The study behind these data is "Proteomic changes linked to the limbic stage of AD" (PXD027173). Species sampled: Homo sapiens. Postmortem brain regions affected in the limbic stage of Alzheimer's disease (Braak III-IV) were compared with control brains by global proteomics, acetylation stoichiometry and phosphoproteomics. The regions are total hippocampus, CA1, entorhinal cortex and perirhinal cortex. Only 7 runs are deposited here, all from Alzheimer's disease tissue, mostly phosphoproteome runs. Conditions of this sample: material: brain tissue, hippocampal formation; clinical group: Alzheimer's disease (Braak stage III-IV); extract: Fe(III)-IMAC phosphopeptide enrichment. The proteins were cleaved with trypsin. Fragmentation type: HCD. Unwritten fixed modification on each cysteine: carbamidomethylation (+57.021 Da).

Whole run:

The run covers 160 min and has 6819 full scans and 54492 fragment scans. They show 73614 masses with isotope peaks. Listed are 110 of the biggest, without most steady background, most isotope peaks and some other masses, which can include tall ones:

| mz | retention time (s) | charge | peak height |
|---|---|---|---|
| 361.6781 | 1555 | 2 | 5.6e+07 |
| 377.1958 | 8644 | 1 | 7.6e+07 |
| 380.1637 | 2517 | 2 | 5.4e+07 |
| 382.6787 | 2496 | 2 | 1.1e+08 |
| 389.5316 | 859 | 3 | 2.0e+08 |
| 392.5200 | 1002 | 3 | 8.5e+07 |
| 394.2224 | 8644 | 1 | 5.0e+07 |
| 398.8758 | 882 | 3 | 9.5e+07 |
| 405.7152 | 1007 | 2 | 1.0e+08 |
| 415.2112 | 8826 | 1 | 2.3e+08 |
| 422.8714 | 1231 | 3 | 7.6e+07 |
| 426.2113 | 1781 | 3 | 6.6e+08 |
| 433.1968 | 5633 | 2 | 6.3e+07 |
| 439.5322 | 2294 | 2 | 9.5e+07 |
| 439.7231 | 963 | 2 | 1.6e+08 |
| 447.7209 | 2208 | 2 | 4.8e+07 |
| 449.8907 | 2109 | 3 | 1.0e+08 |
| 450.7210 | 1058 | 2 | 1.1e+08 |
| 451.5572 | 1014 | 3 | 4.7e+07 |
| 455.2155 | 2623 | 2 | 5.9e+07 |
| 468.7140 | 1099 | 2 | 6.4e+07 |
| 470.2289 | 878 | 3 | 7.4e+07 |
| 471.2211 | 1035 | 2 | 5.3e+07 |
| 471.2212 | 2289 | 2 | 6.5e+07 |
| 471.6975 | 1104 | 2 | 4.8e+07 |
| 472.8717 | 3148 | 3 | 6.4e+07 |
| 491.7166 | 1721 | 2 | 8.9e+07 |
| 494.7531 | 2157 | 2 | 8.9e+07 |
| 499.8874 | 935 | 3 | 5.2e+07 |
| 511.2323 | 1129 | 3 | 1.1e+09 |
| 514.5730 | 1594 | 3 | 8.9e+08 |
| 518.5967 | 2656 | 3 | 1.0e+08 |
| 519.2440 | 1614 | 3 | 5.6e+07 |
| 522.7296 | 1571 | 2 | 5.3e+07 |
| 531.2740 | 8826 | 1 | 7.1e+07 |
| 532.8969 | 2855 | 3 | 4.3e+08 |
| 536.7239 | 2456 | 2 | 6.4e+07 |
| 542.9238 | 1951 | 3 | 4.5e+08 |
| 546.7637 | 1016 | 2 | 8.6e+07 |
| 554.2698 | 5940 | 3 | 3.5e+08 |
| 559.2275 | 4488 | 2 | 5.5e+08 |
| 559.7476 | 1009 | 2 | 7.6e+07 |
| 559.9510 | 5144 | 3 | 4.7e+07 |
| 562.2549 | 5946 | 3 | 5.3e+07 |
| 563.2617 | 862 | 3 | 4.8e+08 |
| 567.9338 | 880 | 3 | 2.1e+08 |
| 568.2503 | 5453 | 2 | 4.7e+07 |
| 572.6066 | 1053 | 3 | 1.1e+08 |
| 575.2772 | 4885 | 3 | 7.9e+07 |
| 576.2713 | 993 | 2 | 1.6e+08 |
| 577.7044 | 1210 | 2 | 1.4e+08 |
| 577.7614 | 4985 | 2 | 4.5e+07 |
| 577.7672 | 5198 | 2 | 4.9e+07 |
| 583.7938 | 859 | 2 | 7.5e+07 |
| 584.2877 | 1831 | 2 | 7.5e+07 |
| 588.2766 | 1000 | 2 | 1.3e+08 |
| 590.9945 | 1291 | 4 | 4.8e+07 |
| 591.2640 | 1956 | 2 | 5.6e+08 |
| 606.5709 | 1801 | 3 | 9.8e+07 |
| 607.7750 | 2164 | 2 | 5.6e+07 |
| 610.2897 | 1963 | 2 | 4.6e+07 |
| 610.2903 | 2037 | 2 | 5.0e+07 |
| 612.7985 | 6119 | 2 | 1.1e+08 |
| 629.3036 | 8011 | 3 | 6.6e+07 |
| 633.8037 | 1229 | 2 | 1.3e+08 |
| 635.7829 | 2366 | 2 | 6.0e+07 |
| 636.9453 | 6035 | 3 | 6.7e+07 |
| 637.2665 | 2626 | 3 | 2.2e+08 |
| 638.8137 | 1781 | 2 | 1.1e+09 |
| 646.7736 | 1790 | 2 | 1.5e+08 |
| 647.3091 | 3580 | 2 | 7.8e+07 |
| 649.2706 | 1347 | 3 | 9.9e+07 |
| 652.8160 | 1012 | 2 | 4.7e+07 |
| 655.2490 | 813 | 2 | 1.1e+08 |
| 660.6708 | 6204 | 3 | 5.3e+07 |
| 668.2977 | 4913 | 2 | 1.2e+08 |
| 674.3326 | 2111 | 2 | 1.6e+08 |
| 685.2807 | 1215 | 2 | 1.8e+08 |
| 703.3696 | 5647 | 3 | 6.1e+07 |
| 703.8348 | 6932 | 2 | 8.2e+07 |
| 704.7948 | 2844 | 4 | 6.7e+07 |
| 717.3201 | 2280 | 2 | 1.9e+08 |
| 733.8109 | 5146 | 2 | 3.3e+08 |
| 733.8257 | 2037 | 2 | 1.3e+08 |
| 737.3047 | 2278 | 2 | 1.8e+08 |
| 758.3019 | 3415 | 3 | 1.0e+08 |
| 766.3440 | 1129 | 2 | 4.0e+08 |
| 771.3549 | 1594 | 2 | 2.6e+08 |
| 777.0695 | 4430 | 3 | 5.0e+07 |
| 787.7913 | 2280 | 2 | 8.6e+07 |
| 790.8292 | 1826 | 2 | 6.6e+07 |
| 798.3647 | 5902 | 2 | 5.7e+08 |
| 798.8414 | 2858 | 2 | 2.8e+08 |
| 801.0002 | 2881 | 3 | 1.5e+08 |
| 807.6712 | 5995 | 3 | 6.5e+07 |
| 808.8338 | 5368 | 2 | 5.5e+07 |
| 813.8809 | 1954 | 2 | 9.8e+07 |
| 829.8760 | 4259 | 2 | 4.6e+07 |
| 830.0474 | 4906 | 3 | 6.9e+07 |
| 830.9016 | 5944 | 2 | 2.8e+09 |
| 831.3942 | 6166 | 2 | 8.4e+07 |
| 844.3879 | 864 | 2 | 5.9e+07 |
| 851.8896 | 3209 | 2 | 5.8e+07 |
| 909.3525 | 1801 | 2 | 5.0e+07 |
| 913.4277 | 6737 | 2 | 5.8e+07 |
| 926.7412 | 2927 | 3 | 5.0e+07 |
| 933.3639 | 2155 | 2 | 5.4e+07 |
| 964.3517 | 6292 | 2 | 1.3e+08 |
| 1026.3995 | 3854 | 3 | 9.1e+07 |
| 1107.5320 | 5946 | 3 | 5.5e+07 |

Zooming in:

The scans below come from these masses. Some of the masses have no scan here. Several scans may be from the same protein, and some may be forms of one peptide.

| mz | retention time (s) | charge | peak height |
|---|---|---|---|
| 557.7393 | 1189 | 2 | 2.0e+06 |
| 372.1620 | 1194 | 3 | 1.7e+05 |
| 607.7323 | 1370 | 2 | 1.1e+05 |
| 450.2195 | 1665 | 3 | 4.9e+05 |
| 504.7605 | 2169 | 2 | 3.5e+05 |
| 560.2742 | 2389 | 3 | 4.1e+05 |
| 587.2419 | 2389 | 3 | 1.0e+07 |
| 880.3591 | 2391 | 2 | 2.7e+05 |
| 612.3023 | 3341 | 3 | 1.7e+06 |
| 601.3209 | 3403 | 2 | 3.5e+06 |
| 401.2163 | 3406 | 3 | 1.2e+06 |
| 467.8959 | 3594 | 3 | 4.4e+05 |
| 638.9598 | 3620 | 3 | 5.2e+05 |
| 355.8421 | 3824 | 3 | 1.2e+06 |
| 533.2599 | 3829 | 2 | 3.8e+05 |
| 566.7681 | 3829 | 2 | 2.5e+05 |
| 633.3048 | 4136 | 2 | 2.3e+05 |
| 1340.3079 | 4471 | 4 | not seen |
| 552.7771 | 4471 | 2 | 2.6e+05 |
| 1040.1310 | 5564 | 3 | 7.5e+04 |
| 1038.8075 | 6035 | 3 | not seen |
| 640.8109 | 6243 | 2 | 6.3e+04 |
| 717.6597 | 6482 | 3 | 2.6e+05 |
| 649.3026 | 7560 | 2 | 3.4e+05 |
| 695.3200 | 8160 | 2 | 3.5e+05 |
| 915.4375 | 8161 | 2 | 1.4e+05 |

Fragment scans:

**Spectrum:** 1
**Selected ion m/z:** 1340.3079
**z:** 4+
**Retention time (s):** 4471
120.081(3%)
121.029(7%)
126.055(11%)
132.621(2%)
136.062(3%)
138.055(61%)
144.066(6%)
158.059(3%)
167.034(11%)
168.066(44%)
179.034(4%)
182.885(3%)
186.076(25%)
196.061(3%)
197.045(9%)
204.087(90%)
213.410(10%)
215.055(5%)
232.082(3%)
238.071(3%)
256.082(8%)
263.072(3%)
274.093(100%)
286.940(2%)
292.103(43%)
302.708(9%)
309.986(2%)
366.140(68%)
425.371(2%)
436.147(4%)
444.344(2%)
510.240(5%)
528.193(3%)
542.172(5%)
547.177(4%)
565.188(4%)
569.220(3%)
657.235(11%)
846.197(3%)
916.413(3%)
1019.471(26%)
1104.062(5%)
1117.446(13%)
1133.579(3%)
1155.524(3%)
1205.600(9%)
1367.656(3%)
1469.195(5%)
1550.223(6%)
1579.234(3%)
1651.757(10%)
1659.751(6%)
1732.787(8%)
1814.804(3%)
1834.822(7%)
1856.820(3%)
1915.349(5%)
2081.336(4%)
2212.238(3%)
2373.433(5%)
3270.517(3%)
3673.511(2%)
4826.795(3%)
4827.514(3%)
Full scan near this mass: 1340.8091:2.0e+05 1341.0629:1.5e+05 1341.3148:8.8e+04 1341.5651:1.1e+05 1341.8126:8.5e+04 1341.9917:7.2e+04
Sequence: not identified

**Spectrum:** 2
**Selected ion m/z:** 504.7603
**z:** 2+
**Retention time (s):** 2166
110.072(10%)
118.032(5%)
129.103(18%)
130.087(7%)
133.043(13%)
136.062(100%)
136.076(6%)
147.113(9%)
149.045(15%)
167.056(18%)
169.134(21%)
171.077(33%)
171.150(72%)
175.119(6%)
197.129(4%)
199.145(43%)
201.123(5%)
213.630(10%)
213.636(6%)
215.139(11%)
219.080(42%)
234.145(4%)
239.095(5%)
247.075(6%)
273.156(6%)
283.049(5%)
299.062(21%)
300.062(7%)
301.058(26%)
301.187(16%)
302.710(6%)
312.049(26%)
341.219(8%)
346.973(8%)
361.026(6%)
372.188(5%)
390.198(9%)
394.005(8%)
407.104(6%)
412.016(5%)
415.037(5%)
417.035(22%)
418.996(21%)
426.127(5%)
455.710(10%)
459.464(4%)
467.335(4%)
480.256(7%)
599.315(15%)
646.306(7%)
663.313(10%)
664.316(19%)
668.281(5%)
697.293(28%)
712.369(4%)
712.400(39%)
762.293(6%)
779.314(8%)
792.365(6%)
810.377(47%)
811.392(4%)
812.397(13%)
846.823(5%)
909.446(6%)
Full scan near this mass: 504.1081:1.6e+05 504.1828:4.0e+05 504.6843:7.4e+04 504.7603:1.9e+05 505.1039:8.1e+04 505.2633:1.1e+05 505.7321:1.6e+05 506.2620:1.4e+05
Sequence: VVITQS[Phospho]PGK (0.95)
Protein: Transmembrane protein 185A (TMEM185A, Q8NFB2) (or a close relative)
Peak labels:
m/z 147.113: y1
m/z 301.187: y3
m/z 697.293: y6
m/z 810.377: y7
m/z 909.446: y8
m/z 199.145: b2
m/z 129.103: y1-H2O
m/z 130.087: y1-NH3
m/z 599.315: y6-H3PO4
m/z 712.400: y7-H3PO4
m/z 792.365: y7-H2O
m/z 171.150: a2

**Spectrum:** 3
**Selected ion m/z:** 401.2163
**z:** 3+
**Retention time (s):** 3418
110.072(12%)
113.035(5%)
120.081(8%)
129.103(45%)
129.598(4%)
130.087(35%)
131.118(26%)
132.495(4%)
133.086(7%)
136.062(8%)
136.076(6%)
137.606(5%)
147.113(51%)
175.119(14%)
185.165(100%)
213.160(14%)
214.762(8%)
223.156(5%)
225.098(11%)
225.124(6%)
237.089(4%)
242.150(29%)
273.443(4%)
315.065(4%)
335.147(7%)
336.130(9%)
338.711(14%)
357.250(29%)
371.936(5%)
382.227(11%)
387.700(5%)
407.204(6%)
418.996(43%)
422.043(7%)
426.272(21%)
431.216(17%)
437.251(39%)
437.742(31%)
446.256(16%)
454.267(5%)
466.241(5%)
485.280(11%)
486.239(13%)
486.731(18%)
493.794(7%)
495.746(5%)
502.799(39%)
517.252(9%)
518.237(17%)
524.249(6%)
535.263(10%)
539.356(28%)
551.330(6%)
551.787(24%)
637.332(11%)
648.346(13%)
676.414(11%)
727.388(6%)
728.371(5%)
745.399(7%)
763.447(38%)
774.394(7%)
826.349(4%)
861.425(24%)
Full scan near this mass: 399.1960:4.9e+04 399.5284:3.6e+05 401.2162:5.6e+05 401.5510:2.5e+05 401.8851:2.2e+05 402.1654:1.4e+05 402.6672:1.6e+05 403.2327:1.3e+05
Sequence: VLQSHIS[Phospho]PLK (0.99)
Protein: Disks large homolog 2 (DLG2, Q15700)
Peak labels:
m/z 147.113: y1
m/z 357.250: y3
m/z 524.249: y4
m/z 637.332: y5
m/z 774.394: y6
m/z 387.700: y6++
m/z 861.425: y7
m/z 431.216: y7++
m/z 551.787: y9++
m/z 213.160: b2
m/z 129.103: y1-H2O
m/z 130.087: y1-NH3
m/z 426.272: y4-H3PO4
m/z 539.356: y5-H3PO4
m/z 676.414: y6-H3PO4
m/z 338.711: y6-H3PO4++
m/z 763.447: y7-H3PO4
m/z 382.227: y7-H3PO4++
m/z 446.256: y8-H3PO4++
m/z 486.239: y8-H2O++
m/z 486.731: y8-NH3++
m/z 502.799: y9-H3PO4++
m/z 185.165: a2
m/z 225.098: internal SH
m/z 242.150: internal LQ
m/z 466.241: internal LQSH
m/z 110.072: imm. H

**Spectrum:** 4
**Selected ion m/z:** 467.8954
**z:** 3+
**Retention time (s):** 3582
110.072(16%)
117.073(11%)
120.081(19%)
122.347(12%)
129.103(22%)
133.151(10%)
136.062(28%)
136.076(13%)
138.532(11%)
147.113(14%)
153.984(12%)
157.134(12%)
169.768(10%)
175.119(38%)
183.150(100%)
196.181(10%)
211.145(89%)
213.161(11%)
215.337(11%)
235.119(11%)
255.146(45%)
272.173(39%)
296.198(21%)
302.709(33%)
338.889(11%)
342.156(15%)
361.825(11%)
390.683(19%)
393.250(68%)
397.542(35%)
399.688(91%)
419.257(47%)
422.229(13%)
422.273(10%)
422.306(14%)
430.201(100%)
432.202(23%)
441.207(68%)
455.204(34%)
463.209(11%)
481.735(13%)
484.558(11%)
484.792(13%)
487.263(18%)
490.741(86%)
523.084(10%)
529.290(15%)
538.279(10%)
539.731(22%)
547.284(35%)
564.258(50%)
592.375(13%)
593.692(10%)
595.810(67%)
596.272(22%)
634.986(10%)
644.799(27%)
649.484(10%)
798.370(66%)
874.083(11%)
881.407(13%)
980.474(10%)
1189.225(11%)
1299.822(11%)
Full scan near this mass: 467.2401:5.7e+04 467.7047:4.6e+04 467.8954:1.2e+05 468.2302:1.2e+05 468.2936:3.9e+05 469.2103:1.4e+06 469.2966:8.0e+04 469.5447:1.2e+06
Sequence: LPLVT[Phospho]PHTQCR (0.99)
Protein: 26S proteasome regulatory subunit 4 (PSMC1, P62191)
Peak labels:
m/z 175.119: y1
m/z 463.209: y3
m/z 564.258: y4
m/z 798.370: y6
m/z 399.688: y6++
m/z 539.731: y8++
m/z 596.272: y9++
m/z 644.799: y10++
m/z 430.201: y10+++
m/z 211.145: b2
m/z 342.156: y5-H2O++
m/z 390.683: y6-H2O++
m/z 881.407: y7-H3PO4
m/z 441.207: y7-H3PO4++
m/z 980.474: y8-H3PO4
m/z 490.741: y8-H3PO4++
m/z 547.284: y9-H3PO4++
m/z 595.810: y10-H3PO4++
m/z 183.150: a2
m/z 213.161: internal LV
m/z 235.119: internal PH
m/z 110.072: imm. H

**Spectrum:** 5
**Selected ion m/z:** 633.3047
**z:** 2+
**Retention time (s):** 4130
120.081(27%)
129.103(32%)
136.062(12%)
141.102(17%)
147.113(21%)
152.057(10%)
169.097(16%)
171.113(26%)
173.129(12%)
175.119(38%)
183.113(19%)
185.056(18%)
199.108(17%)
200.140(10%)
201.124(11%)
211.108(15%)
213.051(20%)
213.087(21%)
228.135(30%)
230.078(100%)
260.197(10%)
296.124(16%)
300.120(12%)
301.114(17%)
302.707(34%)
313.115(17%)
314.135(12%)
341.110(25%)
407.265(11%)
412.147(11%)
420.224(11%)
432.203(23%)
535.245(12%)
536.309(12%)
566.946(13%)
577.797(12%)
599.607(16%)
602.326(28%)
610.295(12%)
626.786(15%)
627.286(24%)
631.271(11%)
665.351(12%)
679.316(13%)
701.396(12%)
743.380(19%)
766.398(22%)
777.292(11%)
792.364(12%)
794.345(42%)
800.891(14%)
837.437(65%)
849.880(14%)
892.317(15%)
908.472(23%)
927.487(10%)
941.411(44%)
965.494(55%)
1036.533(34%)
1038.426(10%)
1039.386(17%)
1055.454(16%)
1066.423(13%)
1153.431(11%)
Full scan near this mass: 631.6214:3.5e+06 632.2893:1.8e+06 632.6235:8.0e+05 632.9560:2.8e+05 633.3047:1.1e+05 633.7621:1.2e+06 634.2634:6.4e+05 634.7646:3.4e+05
Sequence: DNAGAATEEFIK (0.99)
Protein: Fructose-bisphosphate aldolase C (ALDOC, P09972)
Peak labels:
m/z 147.113: y1
m/z 260.197: y2
m/z 407.265: y3
m/z 536.309: y4
m/z 665.351: y5
m/z 766.398: y6
m/z 837.437: y7
m/z 908.472: y8
m/z 965.494: y9
m/z 1036.533: y10
m/z 230.078: b2
m/z 301.114: b3
m/z 129.103: y1-H2O
m/z 213.051: b2-NH3
m/z 341.110: b4-NH3
m/z 412.147: b5-NH3
m/z 120.081: imm. F

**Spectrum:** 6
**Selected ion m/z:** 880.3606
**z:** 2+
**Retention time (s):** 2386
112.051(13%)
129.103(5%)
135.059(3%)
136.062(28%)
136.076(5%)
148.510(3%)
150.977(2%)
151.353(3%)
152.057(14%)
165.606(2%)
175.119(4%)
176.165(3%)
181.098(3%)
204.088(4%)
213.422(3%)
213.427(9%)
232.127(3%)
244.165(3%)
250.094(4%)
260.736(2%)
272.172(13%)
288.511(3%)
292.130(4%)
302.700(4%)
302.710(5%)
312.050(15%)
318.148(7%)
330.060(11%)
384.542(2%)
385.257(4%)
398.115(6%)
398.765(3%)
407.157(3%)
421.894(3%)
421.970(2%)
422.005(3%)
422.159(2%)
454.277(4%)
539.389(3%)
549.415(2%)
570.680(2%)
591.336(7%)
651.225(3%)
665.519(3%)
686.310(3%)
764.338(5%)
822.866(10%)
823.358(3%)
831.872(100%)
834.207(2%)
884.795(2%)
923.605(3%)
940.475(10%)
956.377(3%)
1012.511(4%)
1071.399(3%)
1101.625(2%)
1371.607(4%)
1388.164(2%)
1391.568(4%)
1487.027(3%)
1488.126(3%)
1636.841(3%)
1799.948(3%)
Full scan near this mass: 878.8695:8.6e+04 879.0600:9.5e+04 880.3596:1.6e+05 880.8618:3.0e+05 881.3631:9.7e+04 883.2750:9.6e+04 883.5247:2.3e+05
Sequence: YQDEDAPHDHS[Phospho]LPR (0.99)
Protein: Disks large homolog 2 (DLG2, Q15700)
Peak labels:
m/z 175.119: y1
m/z 272.172: y2
m/z 385.257: y3
m/z 292.130: b2
m/z 407.157: b3
m/z 651.225: b5
m/z 956.377: b8
m/z 1071.399: b9
m/z 454.277: y4-H3PO4
m/z 591.336: y5-H3PO4
m/z 940.475: y8-H3PO4
m/z 136.076: imm. Y

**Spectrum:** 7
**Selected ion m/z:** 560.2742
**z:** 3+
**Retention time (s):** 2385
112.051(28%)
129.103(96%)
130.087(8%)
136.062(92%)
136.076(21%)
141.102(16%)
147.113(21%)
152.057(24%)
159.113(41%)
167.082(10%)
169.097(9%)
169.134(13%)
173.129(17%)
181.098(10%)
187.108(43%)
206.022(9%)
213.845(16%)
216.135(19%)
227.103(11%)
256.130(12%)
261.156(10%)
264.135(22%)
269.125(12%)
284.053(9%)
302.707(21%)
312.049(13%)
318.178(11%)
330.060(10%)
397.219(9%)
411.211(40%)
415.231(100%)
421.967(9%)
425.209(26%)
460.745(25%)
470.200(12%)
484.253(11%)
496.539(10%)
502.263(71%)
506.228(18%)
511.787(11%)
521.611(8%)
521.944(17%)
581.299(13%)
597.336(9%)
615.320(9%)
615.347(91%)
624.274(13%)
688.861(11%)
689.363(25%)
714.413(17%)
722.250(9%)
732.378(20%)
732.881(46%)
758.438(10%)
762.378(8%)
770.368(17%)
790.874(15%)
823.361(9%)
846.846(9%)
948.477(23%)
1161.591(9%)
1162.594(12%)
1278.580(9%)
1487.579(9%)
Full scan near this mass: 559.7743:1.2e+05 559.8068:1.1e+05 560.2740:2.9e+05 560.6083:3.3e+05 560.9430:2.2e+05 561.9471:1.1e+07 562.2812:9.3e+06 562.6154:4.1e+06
Sequence: VSSKPDSS[Phospho]PVLSPGNK (0.50); alternatively VSSKPDS[Phospho]SPVLSPGNK (0.35); alternatively VSS[Phospho]KPDSSPVLSPGNK (0.10); alternatively VS[Phospho]SKPDSSPVLSPGNK (0.05)
Protein: Misshapen-like kinase 1 (MINK1, Q8N4C8)
Peak labels, assuming the first:
m/z 147.113: y1
m/z 261.156: y2
m/z 318.178: y3
m/z 415.231: y4
m/z 502.263: y5
m/z 615.347: y6
m/z 714.413: y7
m/z 187.108: b2
m/z 129.103: y1-H2O
m/z 130.087: y1-NH3
m/z 397.219: y4-H2O
m/z 484.253: y5-H2O
m/z 597.336: y6-H2O
m/z 169.097: b2-H2O
m/z 256.130: b3-H2O
m/z 770.368: b8-H3PO4
m/z 159.113: a2
m/z 269.125: internal PGN

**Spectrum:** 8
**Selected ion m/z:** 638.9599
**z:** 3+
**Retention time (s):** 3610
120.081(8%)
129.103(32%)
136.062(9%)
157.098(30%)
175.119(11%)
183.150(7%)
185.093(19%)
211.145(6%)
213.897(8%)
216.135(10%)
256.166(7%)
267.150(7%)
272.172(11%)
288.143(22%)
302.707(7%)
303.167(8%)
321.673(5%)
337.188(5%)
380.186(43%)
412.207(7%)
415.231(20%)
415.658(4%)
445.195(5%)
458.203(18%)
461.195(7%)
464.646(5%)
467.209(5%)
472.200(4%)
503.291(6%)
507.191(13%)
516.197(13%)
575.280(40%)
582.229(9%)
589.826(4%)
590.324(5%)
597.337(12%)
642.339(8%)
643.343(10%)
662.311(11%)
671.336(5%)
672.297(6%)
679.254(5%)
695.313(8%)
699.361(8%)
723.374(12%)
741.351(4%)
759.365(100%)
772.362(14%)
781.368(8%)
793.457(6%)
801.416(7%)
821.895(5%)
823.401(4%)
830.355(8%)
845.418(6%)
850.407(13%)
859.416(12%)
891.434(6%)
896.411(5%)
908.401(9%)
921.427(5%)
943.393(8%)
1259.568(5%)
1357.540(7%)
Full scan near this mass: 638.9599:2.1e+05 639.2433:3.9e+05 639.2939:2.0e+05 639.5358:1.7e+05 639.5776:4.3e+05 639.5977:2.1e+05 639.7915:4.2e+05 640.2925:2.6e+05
Sequence: VGVSSKPDSS[Phospho]PVLS[Phospho]PGNK (0.70); alternatively VGVSSKPDS[Phospho]SPVLS[Phospho]PGNK (0.20)
Protein: Misshapen-like kinase 1 (MINK1, Q8N4C8)
Peak labels, assuming the first:
m/z 415.231: y4
m/z 582.229: y5
m/z 695.313: y6
m/z 891.434: y8
m/z 1357.540: y12
m/z 830.355: y15++
m/z 908.401: y17++
m/z 157.098: b2
m/z 256.166: b3
m/z 597.337: y6-H3PO4
m/z 793.457: y8-H3PO4
m/z 1259.568: y12-H3PO4
m/z 781.368: y15-H3PO4++
m/z 859.416: y17-H3PO4++
m/z 129.103: a2
m/z 303.167: internal SSK

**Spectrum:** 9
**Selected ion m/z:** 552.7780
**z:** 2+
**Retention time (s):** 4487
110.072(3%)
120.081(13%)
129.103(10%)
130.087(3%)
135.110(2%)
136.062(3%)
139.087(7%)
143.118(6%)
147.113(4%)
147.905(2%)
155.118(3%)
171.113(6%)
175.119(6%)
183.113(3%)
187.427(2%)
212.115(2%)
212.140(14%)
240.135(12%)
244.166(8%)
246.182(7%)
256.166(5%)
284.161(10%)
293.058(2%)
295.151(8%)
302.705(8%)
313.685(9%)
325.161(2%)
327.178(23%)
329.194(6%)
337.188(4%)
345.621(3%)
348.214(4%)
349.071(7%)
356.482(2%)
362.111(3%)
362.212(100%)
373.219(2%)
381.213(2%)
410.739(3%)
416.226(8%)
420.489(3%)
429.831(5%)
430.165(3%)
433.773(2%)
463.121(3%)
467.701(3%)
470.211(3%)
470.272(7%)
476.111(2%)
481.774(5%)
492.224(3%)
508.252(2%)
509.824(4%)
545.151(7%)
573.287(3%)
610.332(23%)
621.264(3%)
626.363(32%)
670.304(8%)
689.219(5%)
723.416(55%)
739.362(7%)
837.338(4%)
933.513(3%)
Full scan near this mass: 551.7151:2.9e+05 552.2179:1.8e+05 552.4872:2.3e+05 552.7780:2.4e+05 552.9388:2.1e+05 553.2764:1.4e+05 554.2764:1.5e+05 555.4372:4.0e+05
Sequence: TS[Phospho]LPPISPGR (0.60); alternatively T[Phospho]SLPPISPGR (0.35)
Protein: Disks large homolog 2 (DLG2, Q15700)
Peak labels, assuming the first:
m/z 175.119: y1
m/z 329.194: y3
m/z 416.226: y4
m/z 626.363: y6
m/z 313.685: y6++
m/z 723.416: y7
m/z 362.212: y7++
m/z 284.161: b3-H3PO4
m/z 381.213: b4-H3PO4

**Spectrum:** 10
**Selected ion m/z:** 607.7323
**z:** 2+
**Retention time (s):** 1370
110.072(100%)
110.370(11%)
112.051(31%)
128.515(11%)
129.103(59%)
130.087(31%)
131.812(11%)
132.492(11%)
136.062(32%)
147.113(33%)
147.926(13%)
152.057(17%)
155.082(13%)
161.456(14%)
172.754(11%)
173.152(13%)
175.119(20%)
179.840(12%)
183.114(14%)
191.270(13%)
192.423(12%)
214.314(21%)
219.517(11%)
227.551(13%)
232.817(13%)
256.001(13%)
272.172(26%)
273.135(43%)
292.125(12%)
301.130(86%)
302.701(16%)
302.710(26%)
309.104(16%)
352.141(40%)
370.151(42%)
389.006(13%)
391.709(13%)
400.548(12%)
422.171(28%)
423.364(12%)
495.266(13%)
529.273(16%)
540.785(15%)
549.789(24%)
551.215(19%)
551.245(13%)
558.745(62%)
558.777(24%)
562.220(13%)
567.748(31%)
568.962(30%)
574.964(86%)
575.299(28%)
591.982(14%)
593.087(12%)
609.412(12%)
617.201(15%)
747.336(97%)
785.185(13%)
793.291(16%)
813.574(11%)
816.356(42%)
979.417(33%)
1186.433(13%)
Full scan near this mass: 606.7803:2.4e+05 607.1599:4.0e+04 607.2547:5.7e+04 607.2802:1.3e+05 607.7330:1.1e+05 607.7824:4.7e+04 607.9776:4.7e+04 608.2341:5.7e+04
Sequence: HYS[Phospho]PVECDK (0.99)
Protein: Disks large homolog 2 (DLG2, Q15700)
Peak labels:
m/z 147.113: y1
m/z 422.171: y3
m/z 551.215: y4
m/z 747.336: y6
m/z 301.130: b2
m/z 793.291: b6
m/z 129.103: y1-H2O
m/z 130.087: y1-NH3
m/z 816.356: y7-H3PO4
m/z 979.417: y8-H3PO4
m/z 370.151: b3-H3PO4
m/z 273.135: a2
m/z 558.745: parent-H3PO4++
m/z 110.072: imm. H

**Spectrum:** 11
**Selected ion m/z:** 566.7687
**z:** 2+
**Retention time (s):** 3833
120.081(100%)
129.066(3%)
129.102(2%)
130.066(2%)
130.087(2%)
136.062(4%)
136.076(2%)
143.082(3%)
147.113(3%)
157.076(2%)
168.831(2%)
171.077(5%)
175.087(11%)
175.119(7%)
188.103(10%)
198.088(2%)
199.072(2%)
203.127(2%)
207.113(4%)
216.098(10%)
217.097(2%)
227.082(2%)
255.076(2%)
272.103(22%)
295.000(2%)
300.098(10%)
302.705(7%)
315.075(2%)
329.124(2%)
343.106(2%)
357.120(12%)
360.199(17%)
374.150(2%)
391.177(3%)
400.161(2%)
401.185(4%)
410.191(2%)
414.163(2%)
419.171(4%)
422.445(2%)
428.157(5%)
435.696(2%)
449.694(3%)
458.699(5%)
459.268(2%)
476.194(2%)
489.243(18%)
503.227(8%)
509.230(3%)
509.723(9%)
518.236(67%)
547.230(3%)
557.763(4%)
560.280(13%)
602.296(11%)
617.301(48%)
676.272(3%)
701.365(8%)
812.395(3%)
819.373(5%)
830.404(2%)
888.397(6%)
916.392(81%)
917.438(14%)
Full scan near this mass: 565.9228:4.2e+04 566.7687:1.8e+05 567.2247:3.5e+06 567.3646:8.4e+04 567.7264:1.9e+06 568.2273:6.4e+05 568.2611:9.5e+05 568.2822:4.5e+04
Sequence: NTSEVVY[Phospho]LK (0.90)
Protein: Disks large homolog 2 (DLG2, Q15700)
Peak labels:
m/z 147.113: y1
m/z 503.227: y3
m/z 602.296: y4
m/z 701.365: y5
m/z 830.404: y6
m/z 917.438: y7
m/z 216.098: b2
m/z 129.102: y1-H2O
m/z 130.087: y1-NH3
m/z 812.395: y6-H2O
m/z 198.088: b2-H2O
m/z 199.072: b2-NH3
m/z 414.163: b4-H2O
m/z 188.103: a2
m/z 557.763: parent-H2O++
m/z 136.076: imm. Y

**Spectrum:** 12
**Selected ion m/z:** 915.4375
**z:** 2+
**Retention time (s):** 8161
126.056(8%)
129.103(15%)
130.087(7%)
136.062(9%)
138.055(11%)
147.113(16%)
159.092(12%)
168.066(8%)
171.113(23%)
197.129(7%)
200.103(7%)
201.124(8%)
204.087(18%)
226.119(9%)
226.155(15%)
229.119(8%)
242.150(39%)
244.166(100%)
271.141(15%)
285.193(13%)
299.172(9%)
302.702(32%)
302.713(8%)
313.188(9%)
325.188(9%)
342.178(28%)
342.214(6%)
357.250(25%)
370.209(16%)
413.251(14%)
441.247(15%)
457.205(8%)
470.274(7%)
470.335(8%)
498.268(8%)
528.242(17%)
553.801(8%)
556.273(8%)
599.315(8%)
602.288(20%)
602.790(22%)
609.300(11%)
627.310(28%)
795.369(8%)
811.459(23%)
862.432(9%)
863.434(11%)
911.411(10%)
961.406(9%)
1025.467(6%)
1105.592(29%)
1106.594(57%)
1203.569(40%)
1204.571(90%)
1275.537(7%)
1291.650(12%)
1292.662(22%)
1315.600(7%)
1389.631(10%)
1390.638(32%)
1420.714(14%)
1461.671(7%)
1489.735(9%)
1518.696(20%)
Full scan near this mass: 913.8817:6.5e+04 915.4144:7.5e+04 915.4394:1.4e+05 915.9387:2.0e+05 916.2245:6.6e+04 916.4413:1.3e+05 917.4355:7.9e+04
Sequence: VAAAGAGEPQS[Phospho]PDELLPK (0.99)
Protein: Mitochondrial import receptor subunit TOM22 homolog (TOMM22, Q9NS69)
Peak labels:
m/z 147.113: y1
m/z 244.166: y2
m/z 357.250: y3
m/z 470.335: y4
m/z 811.459: y7
m/z 1203.569: y10
m/z 602.288: y10++
m/z 1389.631: y12
m/z 171.113: b2
m/z 242.150: b3
m/z 313.188: b4
m/z 370.209: b5
m/z 441.247: b6
m/z 498.268: b7
m/z 627.310: b8
m/z 129.103: y1-H2O
m/z 130.087: y1-NH3
m/z 226.155: y2-H2O
m/z 1105.592: y10-H3PO4
m/z 1291.650: y12-H3PO4
m/z 609.300: b8-H2O
m/z 285.193: a4
m/z 342.214: a5
m/z 413.251: a6
m/z 470.274: a7
m/z 599.315: a8
m/z 200.103: internal AAG
m/z 226.119: internal PQ
m/z 271.141: internal AAAG
m/z 602.790: y10++ M+1

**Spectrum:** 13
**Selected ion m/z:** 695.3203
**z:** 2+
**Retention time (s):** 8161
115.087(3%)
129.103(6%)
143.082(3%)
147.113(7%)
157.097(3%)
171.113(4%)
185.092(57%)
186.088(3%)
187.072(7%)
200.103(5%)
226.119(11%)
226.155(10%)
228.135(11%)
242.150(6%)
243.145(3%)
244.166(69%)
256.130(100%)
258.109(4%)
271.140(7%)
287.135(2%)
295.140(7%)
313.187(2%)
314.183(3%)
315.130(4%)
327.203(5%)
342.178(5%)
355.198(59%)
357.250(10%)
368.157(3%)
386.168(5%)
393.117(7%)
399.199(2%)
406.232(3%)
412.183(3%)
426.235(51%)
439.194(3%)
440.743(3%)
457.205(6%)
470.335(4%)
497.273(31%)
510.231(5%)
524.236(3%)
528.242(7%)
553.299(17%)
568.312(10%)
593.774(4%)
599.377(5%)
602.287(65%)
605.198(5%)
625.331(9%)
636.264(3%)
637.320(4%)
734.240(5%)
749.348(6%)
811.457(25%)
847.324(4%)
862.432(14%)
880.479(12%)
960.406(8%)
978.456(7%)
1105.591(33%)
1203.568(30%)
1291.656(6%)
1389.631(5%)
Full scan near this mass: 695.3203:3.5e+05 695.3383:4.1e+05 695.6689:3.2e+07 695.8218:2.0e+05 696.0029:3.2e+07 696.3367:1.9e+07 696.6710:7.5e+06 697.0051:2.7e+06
Compared with scan 12, this peptide measures about 440.23 Da lighter. Recurring here: scan 12's y1, y2, y3, y4, y7, y10 and y10++. Shifted by that mass: scan 12's b8 to 187.072 (b2 here).
Sequence: GEPQS[Phospho]PDELLPK (0.99)
Protein: Mitochondrial import receptor subunit TOM22 homolog (TOMM22, Q9NS69)
Peak labels:
m/z 147.113: y1
m/z 244.166: y2
m/z 357.250: y3
m/z 470.335: y4
m/z 599.377: y5
m/z 811.457: y7
m/z 406.232: y7++
m/z 978.456: y8
m/z 1203.568: y10
m/z 602.287: y10++
m/z 187.072: b2
m/z 412.183: b4
m/z 129.103: y1-H2O
m/z 226.155: y2-H2O
m/z 880.479: y8-H3PO4
m/z 440.743: y8-H3PO4++
m/z 1105.591: y10-H3PO4
m/z 553.299: y10-H3PO4++
m/z 593.774: y10-NH3++
m/z 256.130: a3
m/z 1389.631: parent
m/z 226.119: internal PQ
m/z 393.117: internal PQS[Phospho]
m/z 605.198: internal PQS[Phospho]PD
m/z 734.240: internal PQS[Phospho]PDE

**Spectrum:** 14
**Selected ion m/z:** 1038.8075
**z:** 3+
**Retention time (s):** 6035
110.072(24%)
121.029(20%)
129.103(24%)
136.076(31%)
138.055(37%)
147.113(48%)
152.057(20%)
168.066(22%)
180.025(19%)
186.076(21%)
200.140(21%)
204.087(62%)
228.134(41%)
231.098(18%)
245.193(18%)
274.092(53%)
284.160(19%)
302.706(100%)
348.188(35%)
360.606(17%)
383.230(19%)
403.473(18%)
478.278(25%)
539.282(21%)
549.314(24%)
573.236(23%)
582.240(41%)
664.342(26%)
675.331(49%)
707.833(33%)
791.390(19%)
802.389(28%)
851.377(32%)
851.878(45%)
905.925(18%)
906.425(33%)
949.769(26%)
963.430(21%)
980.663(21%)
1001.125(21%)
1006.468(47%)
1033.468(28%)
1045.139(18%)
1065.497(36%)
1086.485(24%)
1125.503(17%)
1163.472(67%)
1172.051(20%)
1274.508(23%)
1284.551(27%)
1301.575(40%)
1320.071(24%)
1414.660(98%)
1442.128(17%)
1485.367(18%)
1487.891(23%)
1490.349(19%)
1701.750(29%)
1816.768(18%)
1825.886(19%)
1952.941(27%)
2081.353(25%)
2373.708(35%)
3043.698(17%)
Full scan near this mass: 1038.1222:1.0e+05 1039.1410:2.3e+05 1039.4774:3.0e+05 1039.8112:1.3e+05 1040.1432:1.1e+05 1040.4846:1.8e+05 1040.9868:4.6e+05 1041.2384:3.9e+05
Sequence: NLLHADSNGYTNLPDVVQPSHS[Phospho]PTENSK (0.80); alternatively NLLHADSNGYTNLPDVVQPS[Phospho]HSPTENSK (0.10)
Protein: Misshapen-like kinase 1 (MINK1, Q8N4C8)
Peak labels, assuming the first:
m/z 147.113: y1
m/z 348.188: y3
m/z 675.331: y6
m/z 1163.472: y10
m/z 582.240: y10++
m/z 1701.750: y15
m/z 851.377: y15++
m/z 1125.503: y20++
m/z 228.134: b2
m/z 478.278: b4
m/z 549.314: b5
m/z 664.342: b6
m/z 129.103: y1-H2O
m/z 1065.497: y10-H3PO4
m/z 573.236: y10-H2O++
m/z 1274.508: y11-NH3
m/z 802.389: y15-H3PO4++
m/z 1006.468: y18-H2O++
m/z 200.140: a2
m/z 539.282: internal PDVVQ
m/z 110.072: imm. H
m/z 136.076: imm. Y
m/z 851.878: y15++ M+1

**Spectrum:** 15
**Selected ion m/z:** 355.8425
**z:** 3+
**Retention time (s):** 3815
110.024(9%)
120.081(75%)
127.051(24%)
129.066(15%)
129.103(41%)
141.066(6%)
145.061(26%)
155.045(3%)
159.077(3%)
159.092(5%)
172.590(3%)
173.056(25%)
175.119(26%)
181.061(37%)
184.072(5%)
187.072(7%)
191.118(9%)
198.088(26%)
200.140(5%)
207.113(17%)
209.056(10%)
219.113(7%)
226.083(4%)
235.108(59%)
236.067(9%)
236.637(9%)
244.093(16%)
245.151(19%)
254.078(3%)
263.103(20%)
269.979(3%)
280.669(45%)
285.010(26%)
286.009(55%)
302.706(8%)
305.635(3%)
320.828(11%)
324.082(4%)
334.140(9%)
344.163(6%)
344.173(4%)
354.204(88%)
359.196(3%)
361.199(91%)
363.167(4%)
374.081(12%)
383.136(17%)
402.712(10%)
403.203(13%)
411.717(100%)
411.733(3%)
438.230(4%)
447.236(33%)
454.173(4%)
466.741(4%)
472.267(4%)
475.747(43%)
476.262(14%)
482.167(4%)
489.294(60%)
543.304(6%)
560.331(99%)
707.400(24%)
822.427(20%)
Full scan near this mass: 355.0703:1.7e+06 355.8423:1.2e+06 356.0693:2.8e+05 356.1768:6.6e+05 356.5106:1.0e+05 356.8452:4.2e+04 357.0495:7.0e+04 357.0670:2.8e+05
Sequence: DGADFAKWR (0.99)
Protein: Fructose-bisphosphate aldolase A (ALDOA, P04075) (or a close relative)
Peak labels:
m/z 175.119: y1
m/z 361.199: y2
m/z 489.294: y3
m/z 245.151: y3++
m/z 560.331: y4
m/z 280.669: y4++
m/z 707.400: y5
m/z 354.204: y5++
m/z 822.427: y6
m/z 411.717: y6++
m/z 447.236: y7++
m/z 475.747: y8++
m/z 173.056: b2
m/z 244.093: b3
m/z 344.173: y2-NH3
m/z 172.590: y2-NH3++
m/z 472.267: y3-NH3
m/z 236.637: y3-NH3++
m/z 543.304: y4-NH3
m/z 402.712: y6-H2O++
m/z 403.203: y6-NH3++
m/z 438.230: y7-H2O++
m/z 466.741: y8-H2O++
m/z 155.045: b2-H2O
m/z 226.083: b3-H2O
m/z 344.163: b7-H2O++
m/z 145.061: a2
m/z 129.066: internal GA
m/z 159.077: internal AD-CO
m/z 187.072: internal AD
m/z 191.118: internal FA-CO
m/z 200.140: internal AK
m/z 219.113: internal FA
m/z 235.108: internal DF-CO
m/z 263.103: internal DF
m/z 334.140: internal ADF
m/z 120.081: imm. F
m/z 159.092: imm. W

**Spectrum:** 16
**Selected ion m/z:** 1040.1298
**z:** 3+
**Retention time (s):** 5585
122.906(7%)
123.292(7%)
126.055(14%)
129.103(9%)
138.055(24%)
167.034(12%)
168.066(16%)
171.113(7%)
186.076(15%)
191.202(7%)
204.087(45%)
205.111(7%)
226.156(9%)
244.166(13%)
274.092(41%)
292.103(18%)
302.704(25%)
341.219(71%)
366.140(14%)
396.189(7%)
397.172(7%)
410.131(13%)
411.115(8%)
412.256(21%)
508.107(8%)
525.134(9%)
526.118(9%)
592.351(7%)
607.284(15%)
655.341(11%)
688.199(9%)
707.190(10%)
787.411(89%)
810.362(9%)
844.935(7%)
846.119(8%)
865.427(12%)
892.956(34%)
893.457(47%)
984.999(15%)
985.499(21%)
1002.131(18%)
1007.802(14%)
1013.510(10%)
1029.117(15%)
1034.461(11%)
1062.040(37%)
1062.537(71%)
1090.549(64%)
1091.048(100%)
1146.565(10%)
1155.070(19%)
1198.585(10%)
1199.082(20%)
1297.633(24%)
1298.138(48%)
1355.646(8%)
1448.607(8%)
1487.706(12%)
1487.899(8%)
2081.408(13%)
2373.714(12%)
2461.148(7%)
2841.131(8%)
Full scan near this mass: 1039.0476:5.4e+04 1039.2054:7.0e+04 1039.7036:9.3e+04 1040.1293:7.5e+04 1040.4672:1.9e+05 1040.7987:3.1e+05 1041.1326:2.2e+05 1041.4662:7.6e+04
Sequence: QNS[Phospho]DPTSEGPGPSPNPPAWVRPDNEAPPK (0.90)
Protein: Misshapen-like kinase 1 (MINK1, Q8N4C8)
Peak labels:
m/z 244.166: y2
m/z 341.219: y3
m/z 171.113: y3++
m/z 412.256: y4
m/z 655.341: y6
m/z 787.411: y14++
m/z 892.956: y16++
m/z 984.999: y18++
m/z 1013.510: y19++
m/z 1062.040: y20++
m/z 1090.549: y21++
m/z 1155.070: y22++
m/z 1198.585: y23++
m/z 1297.633: y25++
m/z 525.134: b4
m/z 129.103: y1-H2O
m/z 226.156: y2-H2O
m/z 1146.565: y22-NH3++
m/z 508.107: b4-NH3
m/z 1034.461: parent-NH3+++
m/z 396.189: internal PSPN
m/z 893.457: y16++ M+1
m/z 985.499: y18++ M+1
m/z 1062.537: y20++ M+1
m/z 1091.048: y21++ M+1
m/z 1199.082: y23++ M+1
m/z 1298.138: y25++ M+1

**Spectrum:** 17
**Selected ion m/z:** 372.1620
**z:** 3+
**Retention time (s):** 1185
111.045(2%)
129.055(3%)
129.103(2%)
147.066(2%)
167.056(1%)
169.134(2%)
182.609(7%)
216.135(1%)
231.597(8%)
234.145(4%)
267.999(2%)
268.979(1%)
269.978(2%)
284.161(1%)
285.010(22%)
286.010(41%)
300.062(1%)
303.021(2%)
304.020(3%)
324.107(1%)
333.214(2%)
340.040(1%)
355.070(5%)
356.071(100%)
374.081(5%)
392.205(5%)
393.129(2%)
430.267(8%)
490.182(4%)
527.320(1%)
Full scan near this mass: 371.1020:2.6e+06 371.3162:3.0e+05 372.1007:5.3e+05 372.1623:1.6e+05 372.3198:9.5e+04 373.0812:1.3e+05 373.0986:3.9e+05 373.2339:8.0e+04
Sequence: S[Phospho]RS[Phospho]PPPVSK (0.90)
Protein: Serine/arginine-rich splicing factor 2 (SRSF2, Q01130)
Peak labels:
m/z 234.145: y2
m/z 333.214: y3
m/z 430.267: y4
m/z 527.320: y5
m/z 324.107: b2
m/z 129.103: y1-H2O
m/z 216.135: y2-H2O
m/z 393.129: b3-H3PO4
m/z 490.182: b4-H3PO4

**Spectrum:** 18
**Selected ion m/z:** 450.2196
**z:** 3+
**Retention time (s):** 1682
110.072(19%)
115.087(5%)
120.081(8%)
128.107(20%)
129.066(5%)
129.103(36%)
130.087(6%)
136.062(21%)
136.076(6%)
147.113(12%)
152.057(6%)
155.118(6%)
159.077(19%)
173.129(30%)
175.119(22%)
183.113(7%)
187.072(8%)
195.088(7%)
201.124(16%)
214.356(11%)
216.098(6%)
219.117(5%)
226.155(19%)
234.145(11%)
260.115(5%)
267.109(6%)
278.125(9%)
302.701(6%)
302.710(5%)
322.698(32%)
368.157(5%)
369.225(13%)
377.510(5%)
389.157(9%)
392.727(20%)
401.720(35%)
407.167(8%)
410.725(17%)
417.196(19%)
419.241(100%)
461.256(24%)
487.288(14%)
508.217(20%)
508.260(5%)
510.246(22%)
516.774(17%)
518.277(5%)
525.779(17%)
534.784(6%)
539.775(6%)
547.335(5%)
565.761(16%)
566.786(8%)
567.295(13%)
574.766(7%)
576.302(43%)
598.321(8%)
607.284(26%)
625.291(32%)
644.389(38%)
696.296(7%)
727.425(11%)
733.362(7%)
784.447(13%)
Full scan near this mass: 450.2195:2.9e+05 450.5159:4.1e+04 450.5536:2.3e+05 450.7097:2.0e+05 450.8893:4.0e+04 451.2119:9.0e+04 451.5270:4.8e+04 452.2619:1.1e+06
Sequence: VTEHGT[Phospho]PKPFR (0.99)
Protein: Rho guanine nucleotide exchange factor 12 (ARHGEF12, Q9NZN5)
Peak labels:
m/z 175.119: y1
m/z 419.241: y3
m/z 547.335: y4
m/z 644.389: y5
m/z 322.698: y5++
m/z 510.246: y8++
m/z 574.766: y9++
m/z 625.291: y10++
m/z 417.196: y10+++
m/z 201.124: b2
m/z 727.425: y6-H3PO4
m/z 784.447: y7-H3PO4
m/z 392.727: y7-H3PO4++
m/z 461.256: y8-H3PO4++
m/z 525.779: y9-H3PO4++
m/z 565.761: y9-H2O++
m/z 576.302: y10-H3PO4++
m/z 183.113: b2-H2O
m/z 607.284: b6-H3PO4
m/z 173.129: a2
m/z 195.088: internal HG
m/z 226.155: internal PK
m/z 267.109: internal EH
m/z 368.157: internal TEH
m/z 389.157: internal T[Phospho]PK-H2O
m/z 407.167: internal T[Phospho]PK
m/z 110.072: imm. H
m/z 120.081: imm. F

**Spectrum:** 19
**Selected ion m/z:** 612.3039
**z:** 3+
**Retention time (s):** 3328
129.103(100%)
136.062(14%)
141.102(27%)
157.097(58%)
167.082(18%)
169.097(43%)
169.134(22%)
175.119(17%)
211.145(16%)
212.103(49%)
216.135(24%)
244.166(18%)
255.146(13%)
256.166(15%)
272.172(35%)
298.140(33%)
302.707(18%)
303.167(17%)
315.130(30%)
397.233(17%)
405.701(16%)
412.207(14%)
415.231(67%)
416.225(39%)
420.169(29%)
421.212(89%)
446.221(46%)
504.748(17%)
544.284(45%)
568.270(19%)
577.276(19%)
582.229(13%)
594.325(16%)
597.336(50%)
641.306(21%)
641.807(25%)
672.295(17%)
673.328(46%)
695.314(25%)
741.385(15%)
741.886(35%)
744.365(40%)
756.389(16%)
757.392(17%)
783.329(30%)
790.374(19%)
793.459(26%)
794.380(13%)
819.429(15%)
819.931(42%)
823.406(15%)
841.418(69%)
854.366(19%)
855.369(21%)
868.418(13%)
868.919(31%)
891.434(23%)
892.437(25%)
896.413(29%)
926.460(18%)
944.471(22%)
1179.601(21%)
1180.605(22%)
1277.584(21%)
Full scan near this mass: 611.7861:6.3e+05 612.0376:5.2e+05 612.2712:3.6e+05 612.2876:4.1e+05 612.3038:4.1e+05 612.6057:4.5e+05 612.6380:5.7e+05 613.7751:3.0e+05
Sequence: VGVSSKPDSSPVLS[Phospho]PGNK (0.99)
Protein: Misshapen-like kinase 1 (MINK1, Q8N4C8)
Peak labels:
m/z 415.231: y4
m/z 582.229: y5
m/z 695.314: y6
m/z 794.380: y7
m/z 891.434: y8
m/z 446.221: y8++
m/z 1277.584: y12
m/z 790.374: y15++
m/z 868.418: y17++
m/z 157.097: b2
m/z 256.166: b3
m/z 944.471: b10
m/z 597.336: y6-H3PO4
m/z 793.459: y8-H3PO4
m/z 397.233: y8-H3PO4++
m/z 1179.601: y12-H3PO4
m/z 741.385: y15-H3PO4++
m/z 819.429: y17-H3PO4++
m/z 926.460: b10-H2O
m/z 129.103: a2
m/z 303.167: internal SSK
m/z 892.437: y8 M+1
m/z 1180.605: y12-H3PO4 M+1

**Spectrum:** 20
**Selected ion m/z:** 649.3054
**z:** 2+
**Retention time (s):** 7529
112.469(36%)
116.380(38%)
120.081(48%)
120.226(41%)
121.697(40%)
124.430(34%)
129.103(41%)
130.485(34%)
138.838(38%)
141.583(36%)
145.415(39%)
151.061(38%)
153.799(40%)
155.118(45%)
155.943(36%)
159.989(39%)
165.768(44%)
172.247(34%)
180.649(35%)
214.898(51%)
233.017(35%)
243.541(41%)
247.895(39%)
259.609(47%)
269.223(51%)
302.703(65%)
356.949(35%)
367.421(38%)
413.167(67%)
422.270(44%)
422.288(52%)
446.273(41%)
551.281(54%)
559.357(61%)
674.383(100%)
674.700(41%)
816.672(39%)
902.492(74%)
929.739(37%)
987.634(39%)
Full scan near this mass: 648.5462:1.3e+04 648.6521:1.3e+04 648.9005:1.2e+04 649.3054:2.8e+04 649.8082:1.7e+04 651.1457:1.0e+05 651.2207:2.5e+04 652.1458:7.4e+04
Sequence: S[Phospho]LDDIDLSALR (0.99)
Protein: Misshapen-like kinase 1 (MINK1, Q8N4C8)
Peak labels:
m/z 446.273: y4
m/z 559.357: y5
m/z 674.383: y6
m/z 902.492: y8
m/z 413.167: b4-H3PO4

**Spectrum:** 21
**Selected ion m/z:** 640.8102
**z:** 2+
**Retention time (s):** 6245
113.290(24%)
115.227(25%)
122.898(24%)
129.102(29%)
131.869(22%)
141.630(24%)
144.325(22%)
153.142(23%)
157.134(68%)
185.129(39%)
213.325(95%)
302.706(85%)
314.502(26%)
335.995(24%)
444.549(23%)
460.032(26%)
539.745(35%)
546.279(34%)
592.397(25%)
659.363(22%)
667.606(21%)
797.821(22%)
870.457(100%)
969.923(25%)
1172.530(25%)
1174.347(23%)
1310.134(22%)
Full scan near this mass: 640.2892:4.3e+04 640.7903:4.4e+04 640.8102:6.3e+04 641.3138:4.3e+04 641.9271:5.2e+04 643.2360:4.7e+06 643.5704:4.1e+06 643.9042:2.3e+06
Sequence: ALQAS[Phospho]ALNAWR (0.85); alternatively other (0.15)
Protein: Fructose-bisphosphate aldolase C (ALDOC, P09972)
Peak labels:
m/z 546.279: y4
m/z 659.363: y5
m/z 185.129: b2
m/z 870.457: y8-H3PO4
m/z 539.745: y9-H2O++
m/z 157.134: a2

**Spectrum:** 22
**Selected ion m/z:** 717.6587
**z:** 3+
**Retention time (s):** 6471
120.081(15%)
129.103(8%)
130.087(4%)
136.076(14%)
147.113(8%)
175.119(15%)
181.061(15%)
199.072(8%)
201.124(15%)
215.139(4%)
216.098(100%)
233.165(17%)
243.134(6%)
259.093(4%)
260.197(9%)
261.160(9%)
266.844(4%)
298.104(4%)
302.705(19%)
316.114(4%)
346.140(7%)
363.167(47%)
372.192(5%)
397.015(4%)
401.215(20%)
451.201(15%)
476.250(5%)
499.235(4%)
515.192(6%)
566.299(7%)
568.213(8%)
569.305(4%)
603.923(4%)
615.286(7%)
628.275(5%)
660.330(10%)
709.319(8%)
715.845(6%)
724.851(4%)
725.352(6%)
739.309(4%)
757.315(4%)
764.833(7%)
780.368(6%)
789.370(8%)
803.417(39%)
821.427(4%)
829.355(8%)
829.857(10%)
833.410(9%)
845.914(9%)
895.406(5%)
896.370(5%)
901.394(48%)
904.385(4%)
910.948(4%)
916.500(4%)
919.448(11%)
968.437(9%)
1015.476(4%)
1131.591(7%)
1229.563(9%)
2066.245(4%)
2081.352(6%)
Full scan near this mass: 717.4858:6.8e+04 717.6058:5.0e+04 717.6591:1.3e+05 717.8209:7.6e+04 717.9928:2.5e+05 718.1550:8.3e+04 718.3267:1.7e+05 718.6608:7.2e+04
Sequence: SQFLEEGMGGTIPHVS[Phospho]PER (0.99)
Protein: Metalloreductase STEAP2 (STEAP2, Q8NFT2)
Peak labels:
m/z 175.119: y1
m/z 401.215: y3
m/z 568.213: y4
m/z 901.394: y7
m/z 451.201: y7++
m/z 1229.563: y11
m/z 615.286: y11++
m/z 709.319: y13++
m/z 968.437: y17++
m/z 216.098: b2
m/z 363.167: b3
m/z 476.250: b4
m/z 569.305: y5-H3PO4
m/z 803.417: y7-H3PO4
m/z 916.500: y8-H3PO4
m/z 1131.591: y11-H3PO4
m/z 566.299: y11-H3PO4++
m/z 660.330: y13-H3PO4++
m/z 724.851: y14-H3PO4++
m/z 764.833: y14-H2O++
m/z 789.370: y15-H3PO4++
m/z 829.355: y15-H2O++
m/z 845.914: y16-H3PO4++
m/z 919.448: y17-H3PO4++
m/z 199.072: b2-NH3
m/z 346.140: b3-NH3
m/z 904.385: b8-H2O
m/z 215.139: internal TI
m/z 233.165: internal FL-CO
m/z 243.134: internal LE
m/z 259.093: internal EE
m/z 261.160: internal FL
m/z 298.104: internal EEG-H2O
m/z 316.114: internal EEG
m/z 120.081: imm. F
m/z 725.352: y14-H3PO4++ M+1
m/z 829.857: y15-H2O++ M+1

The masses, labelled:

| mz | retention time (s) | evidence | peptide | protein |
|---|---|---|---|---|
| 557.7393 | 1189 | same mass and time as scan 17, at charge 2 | S[Phospho]RS[Phospho]PPPVSK | SRSF2 |
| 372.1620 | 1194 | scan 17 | S[Phospho]RS[Phospho]PPPVSK | SRSF2 |
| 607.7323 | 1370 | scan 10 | HYS[Phospho]PVECDK | DLG2 |
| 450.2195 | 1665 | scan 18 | VTEHGT[Phospho]PKPFR | ARHGEF12 |
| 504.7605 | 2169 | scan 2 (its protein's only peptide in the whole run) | VVITQS[Phospho]PGK | TMEM185A (or a close relative) (rests on one peptide) |
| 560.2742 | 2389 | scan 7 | VSSKPDSS[Phospho]PVLSPGNK (site uncertain) | MINK1 |
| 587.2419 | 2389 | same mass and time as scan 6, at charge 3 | YQDEDAPHDHS[Phospho]LPR | DLG2 |
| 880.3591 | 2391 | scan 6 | YQDEDAPHDHS[Phospho]LPR | DLG2 |
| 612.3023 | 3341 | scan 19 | VGVSSKPDSSPVLS[Phospho]PGNK | MINK1 |
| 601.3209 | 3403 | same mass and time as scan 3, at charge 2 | VLQSHIS[Phospho]PLK | DLG2 |
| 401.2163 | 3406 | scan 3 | VLQSHIS[Phospho]PLK | DLG2 |
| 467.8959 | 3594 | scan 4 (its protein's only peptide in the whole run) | LPLVT[Phospho]PHTQCR | PSMC1 (rests on one peptide) |
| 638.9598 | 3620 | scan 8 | VGVSSKPDSS[Phospho]PVLS[Phospho]PGNK (site uncertain) | MINK1 |
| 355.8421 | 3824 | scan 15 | DGADFAKWR | ALDOA (or a close relative) |
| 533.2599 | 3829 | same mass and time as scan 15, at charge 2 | DGADFAKWR | ALDOA (or a close relative) |
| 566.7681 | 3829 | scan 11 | NTSEVVY[Phospho]LK | DLG2 |
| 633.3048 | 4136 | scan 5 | DNAGAATEEFIK | ALDOC |
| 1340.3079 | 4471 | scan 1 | unknown | - |
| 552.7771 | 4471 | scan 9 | TS[Phospho]LPPISPGR (site uncertain) | DLG2 |
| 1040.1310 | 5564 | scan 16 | QNS[Phospho]DPTSEGPGPSPNPPAWVRPDNEAPPK | MINK1 |
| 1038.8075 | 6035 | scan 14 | NLLHADSNGYTNLPDVVQPSHS[Phospho]PTENSK (site uncertain) | MINK1 |
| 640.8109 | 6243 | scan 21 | ALQAS[Phospho]ALNAWR | ALDOC |
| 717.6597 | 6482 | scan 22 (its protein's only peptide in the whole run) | SQFLEEGMGGTIPHVS[Phospho]PER | STEAP2 (rests on one peptide) |
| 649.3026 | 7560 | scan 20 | S[Phospho]LDDIDLSALR | MINK1 |
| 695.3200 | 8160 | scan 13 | GEPQS[Phospho]PDELLPK | TOMM22 |
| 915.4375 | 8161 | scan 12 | VAAAGAGEPQS[Phospho]PDELLPK | TOMM22 |

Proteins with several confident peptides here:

- Scans 3, 6, 9, 10 and 11: 5 peptides of Disks large homolog 2 (DLG2, Q15700). These scans cover residues 18-31, 59-68, 267-275, 317-326 and 363-371 of its 870 residues.
- Scans 5 and 21: 2 peptides of Fructose-bisphosphate aldolase C (ALDOC, P09972). These scans cover residues 305-315 and 319-330 of its 364 residues.
- Scans 7, 8, 14, 16, 19 and 20: 5 peptides of Misshapen-like kinase 1 (MINK1, Q8N4C8). These scans cover residues 9-19, 639-667, 769-786 and 897-924 of its 1332 residues.
- Scans 12 and 13: 2 peptides of Mitochondrial import receptor subunit TOM22 homolog (TOMM22, Q9NS69). These scans cover residues 5-22 of its 142 residues.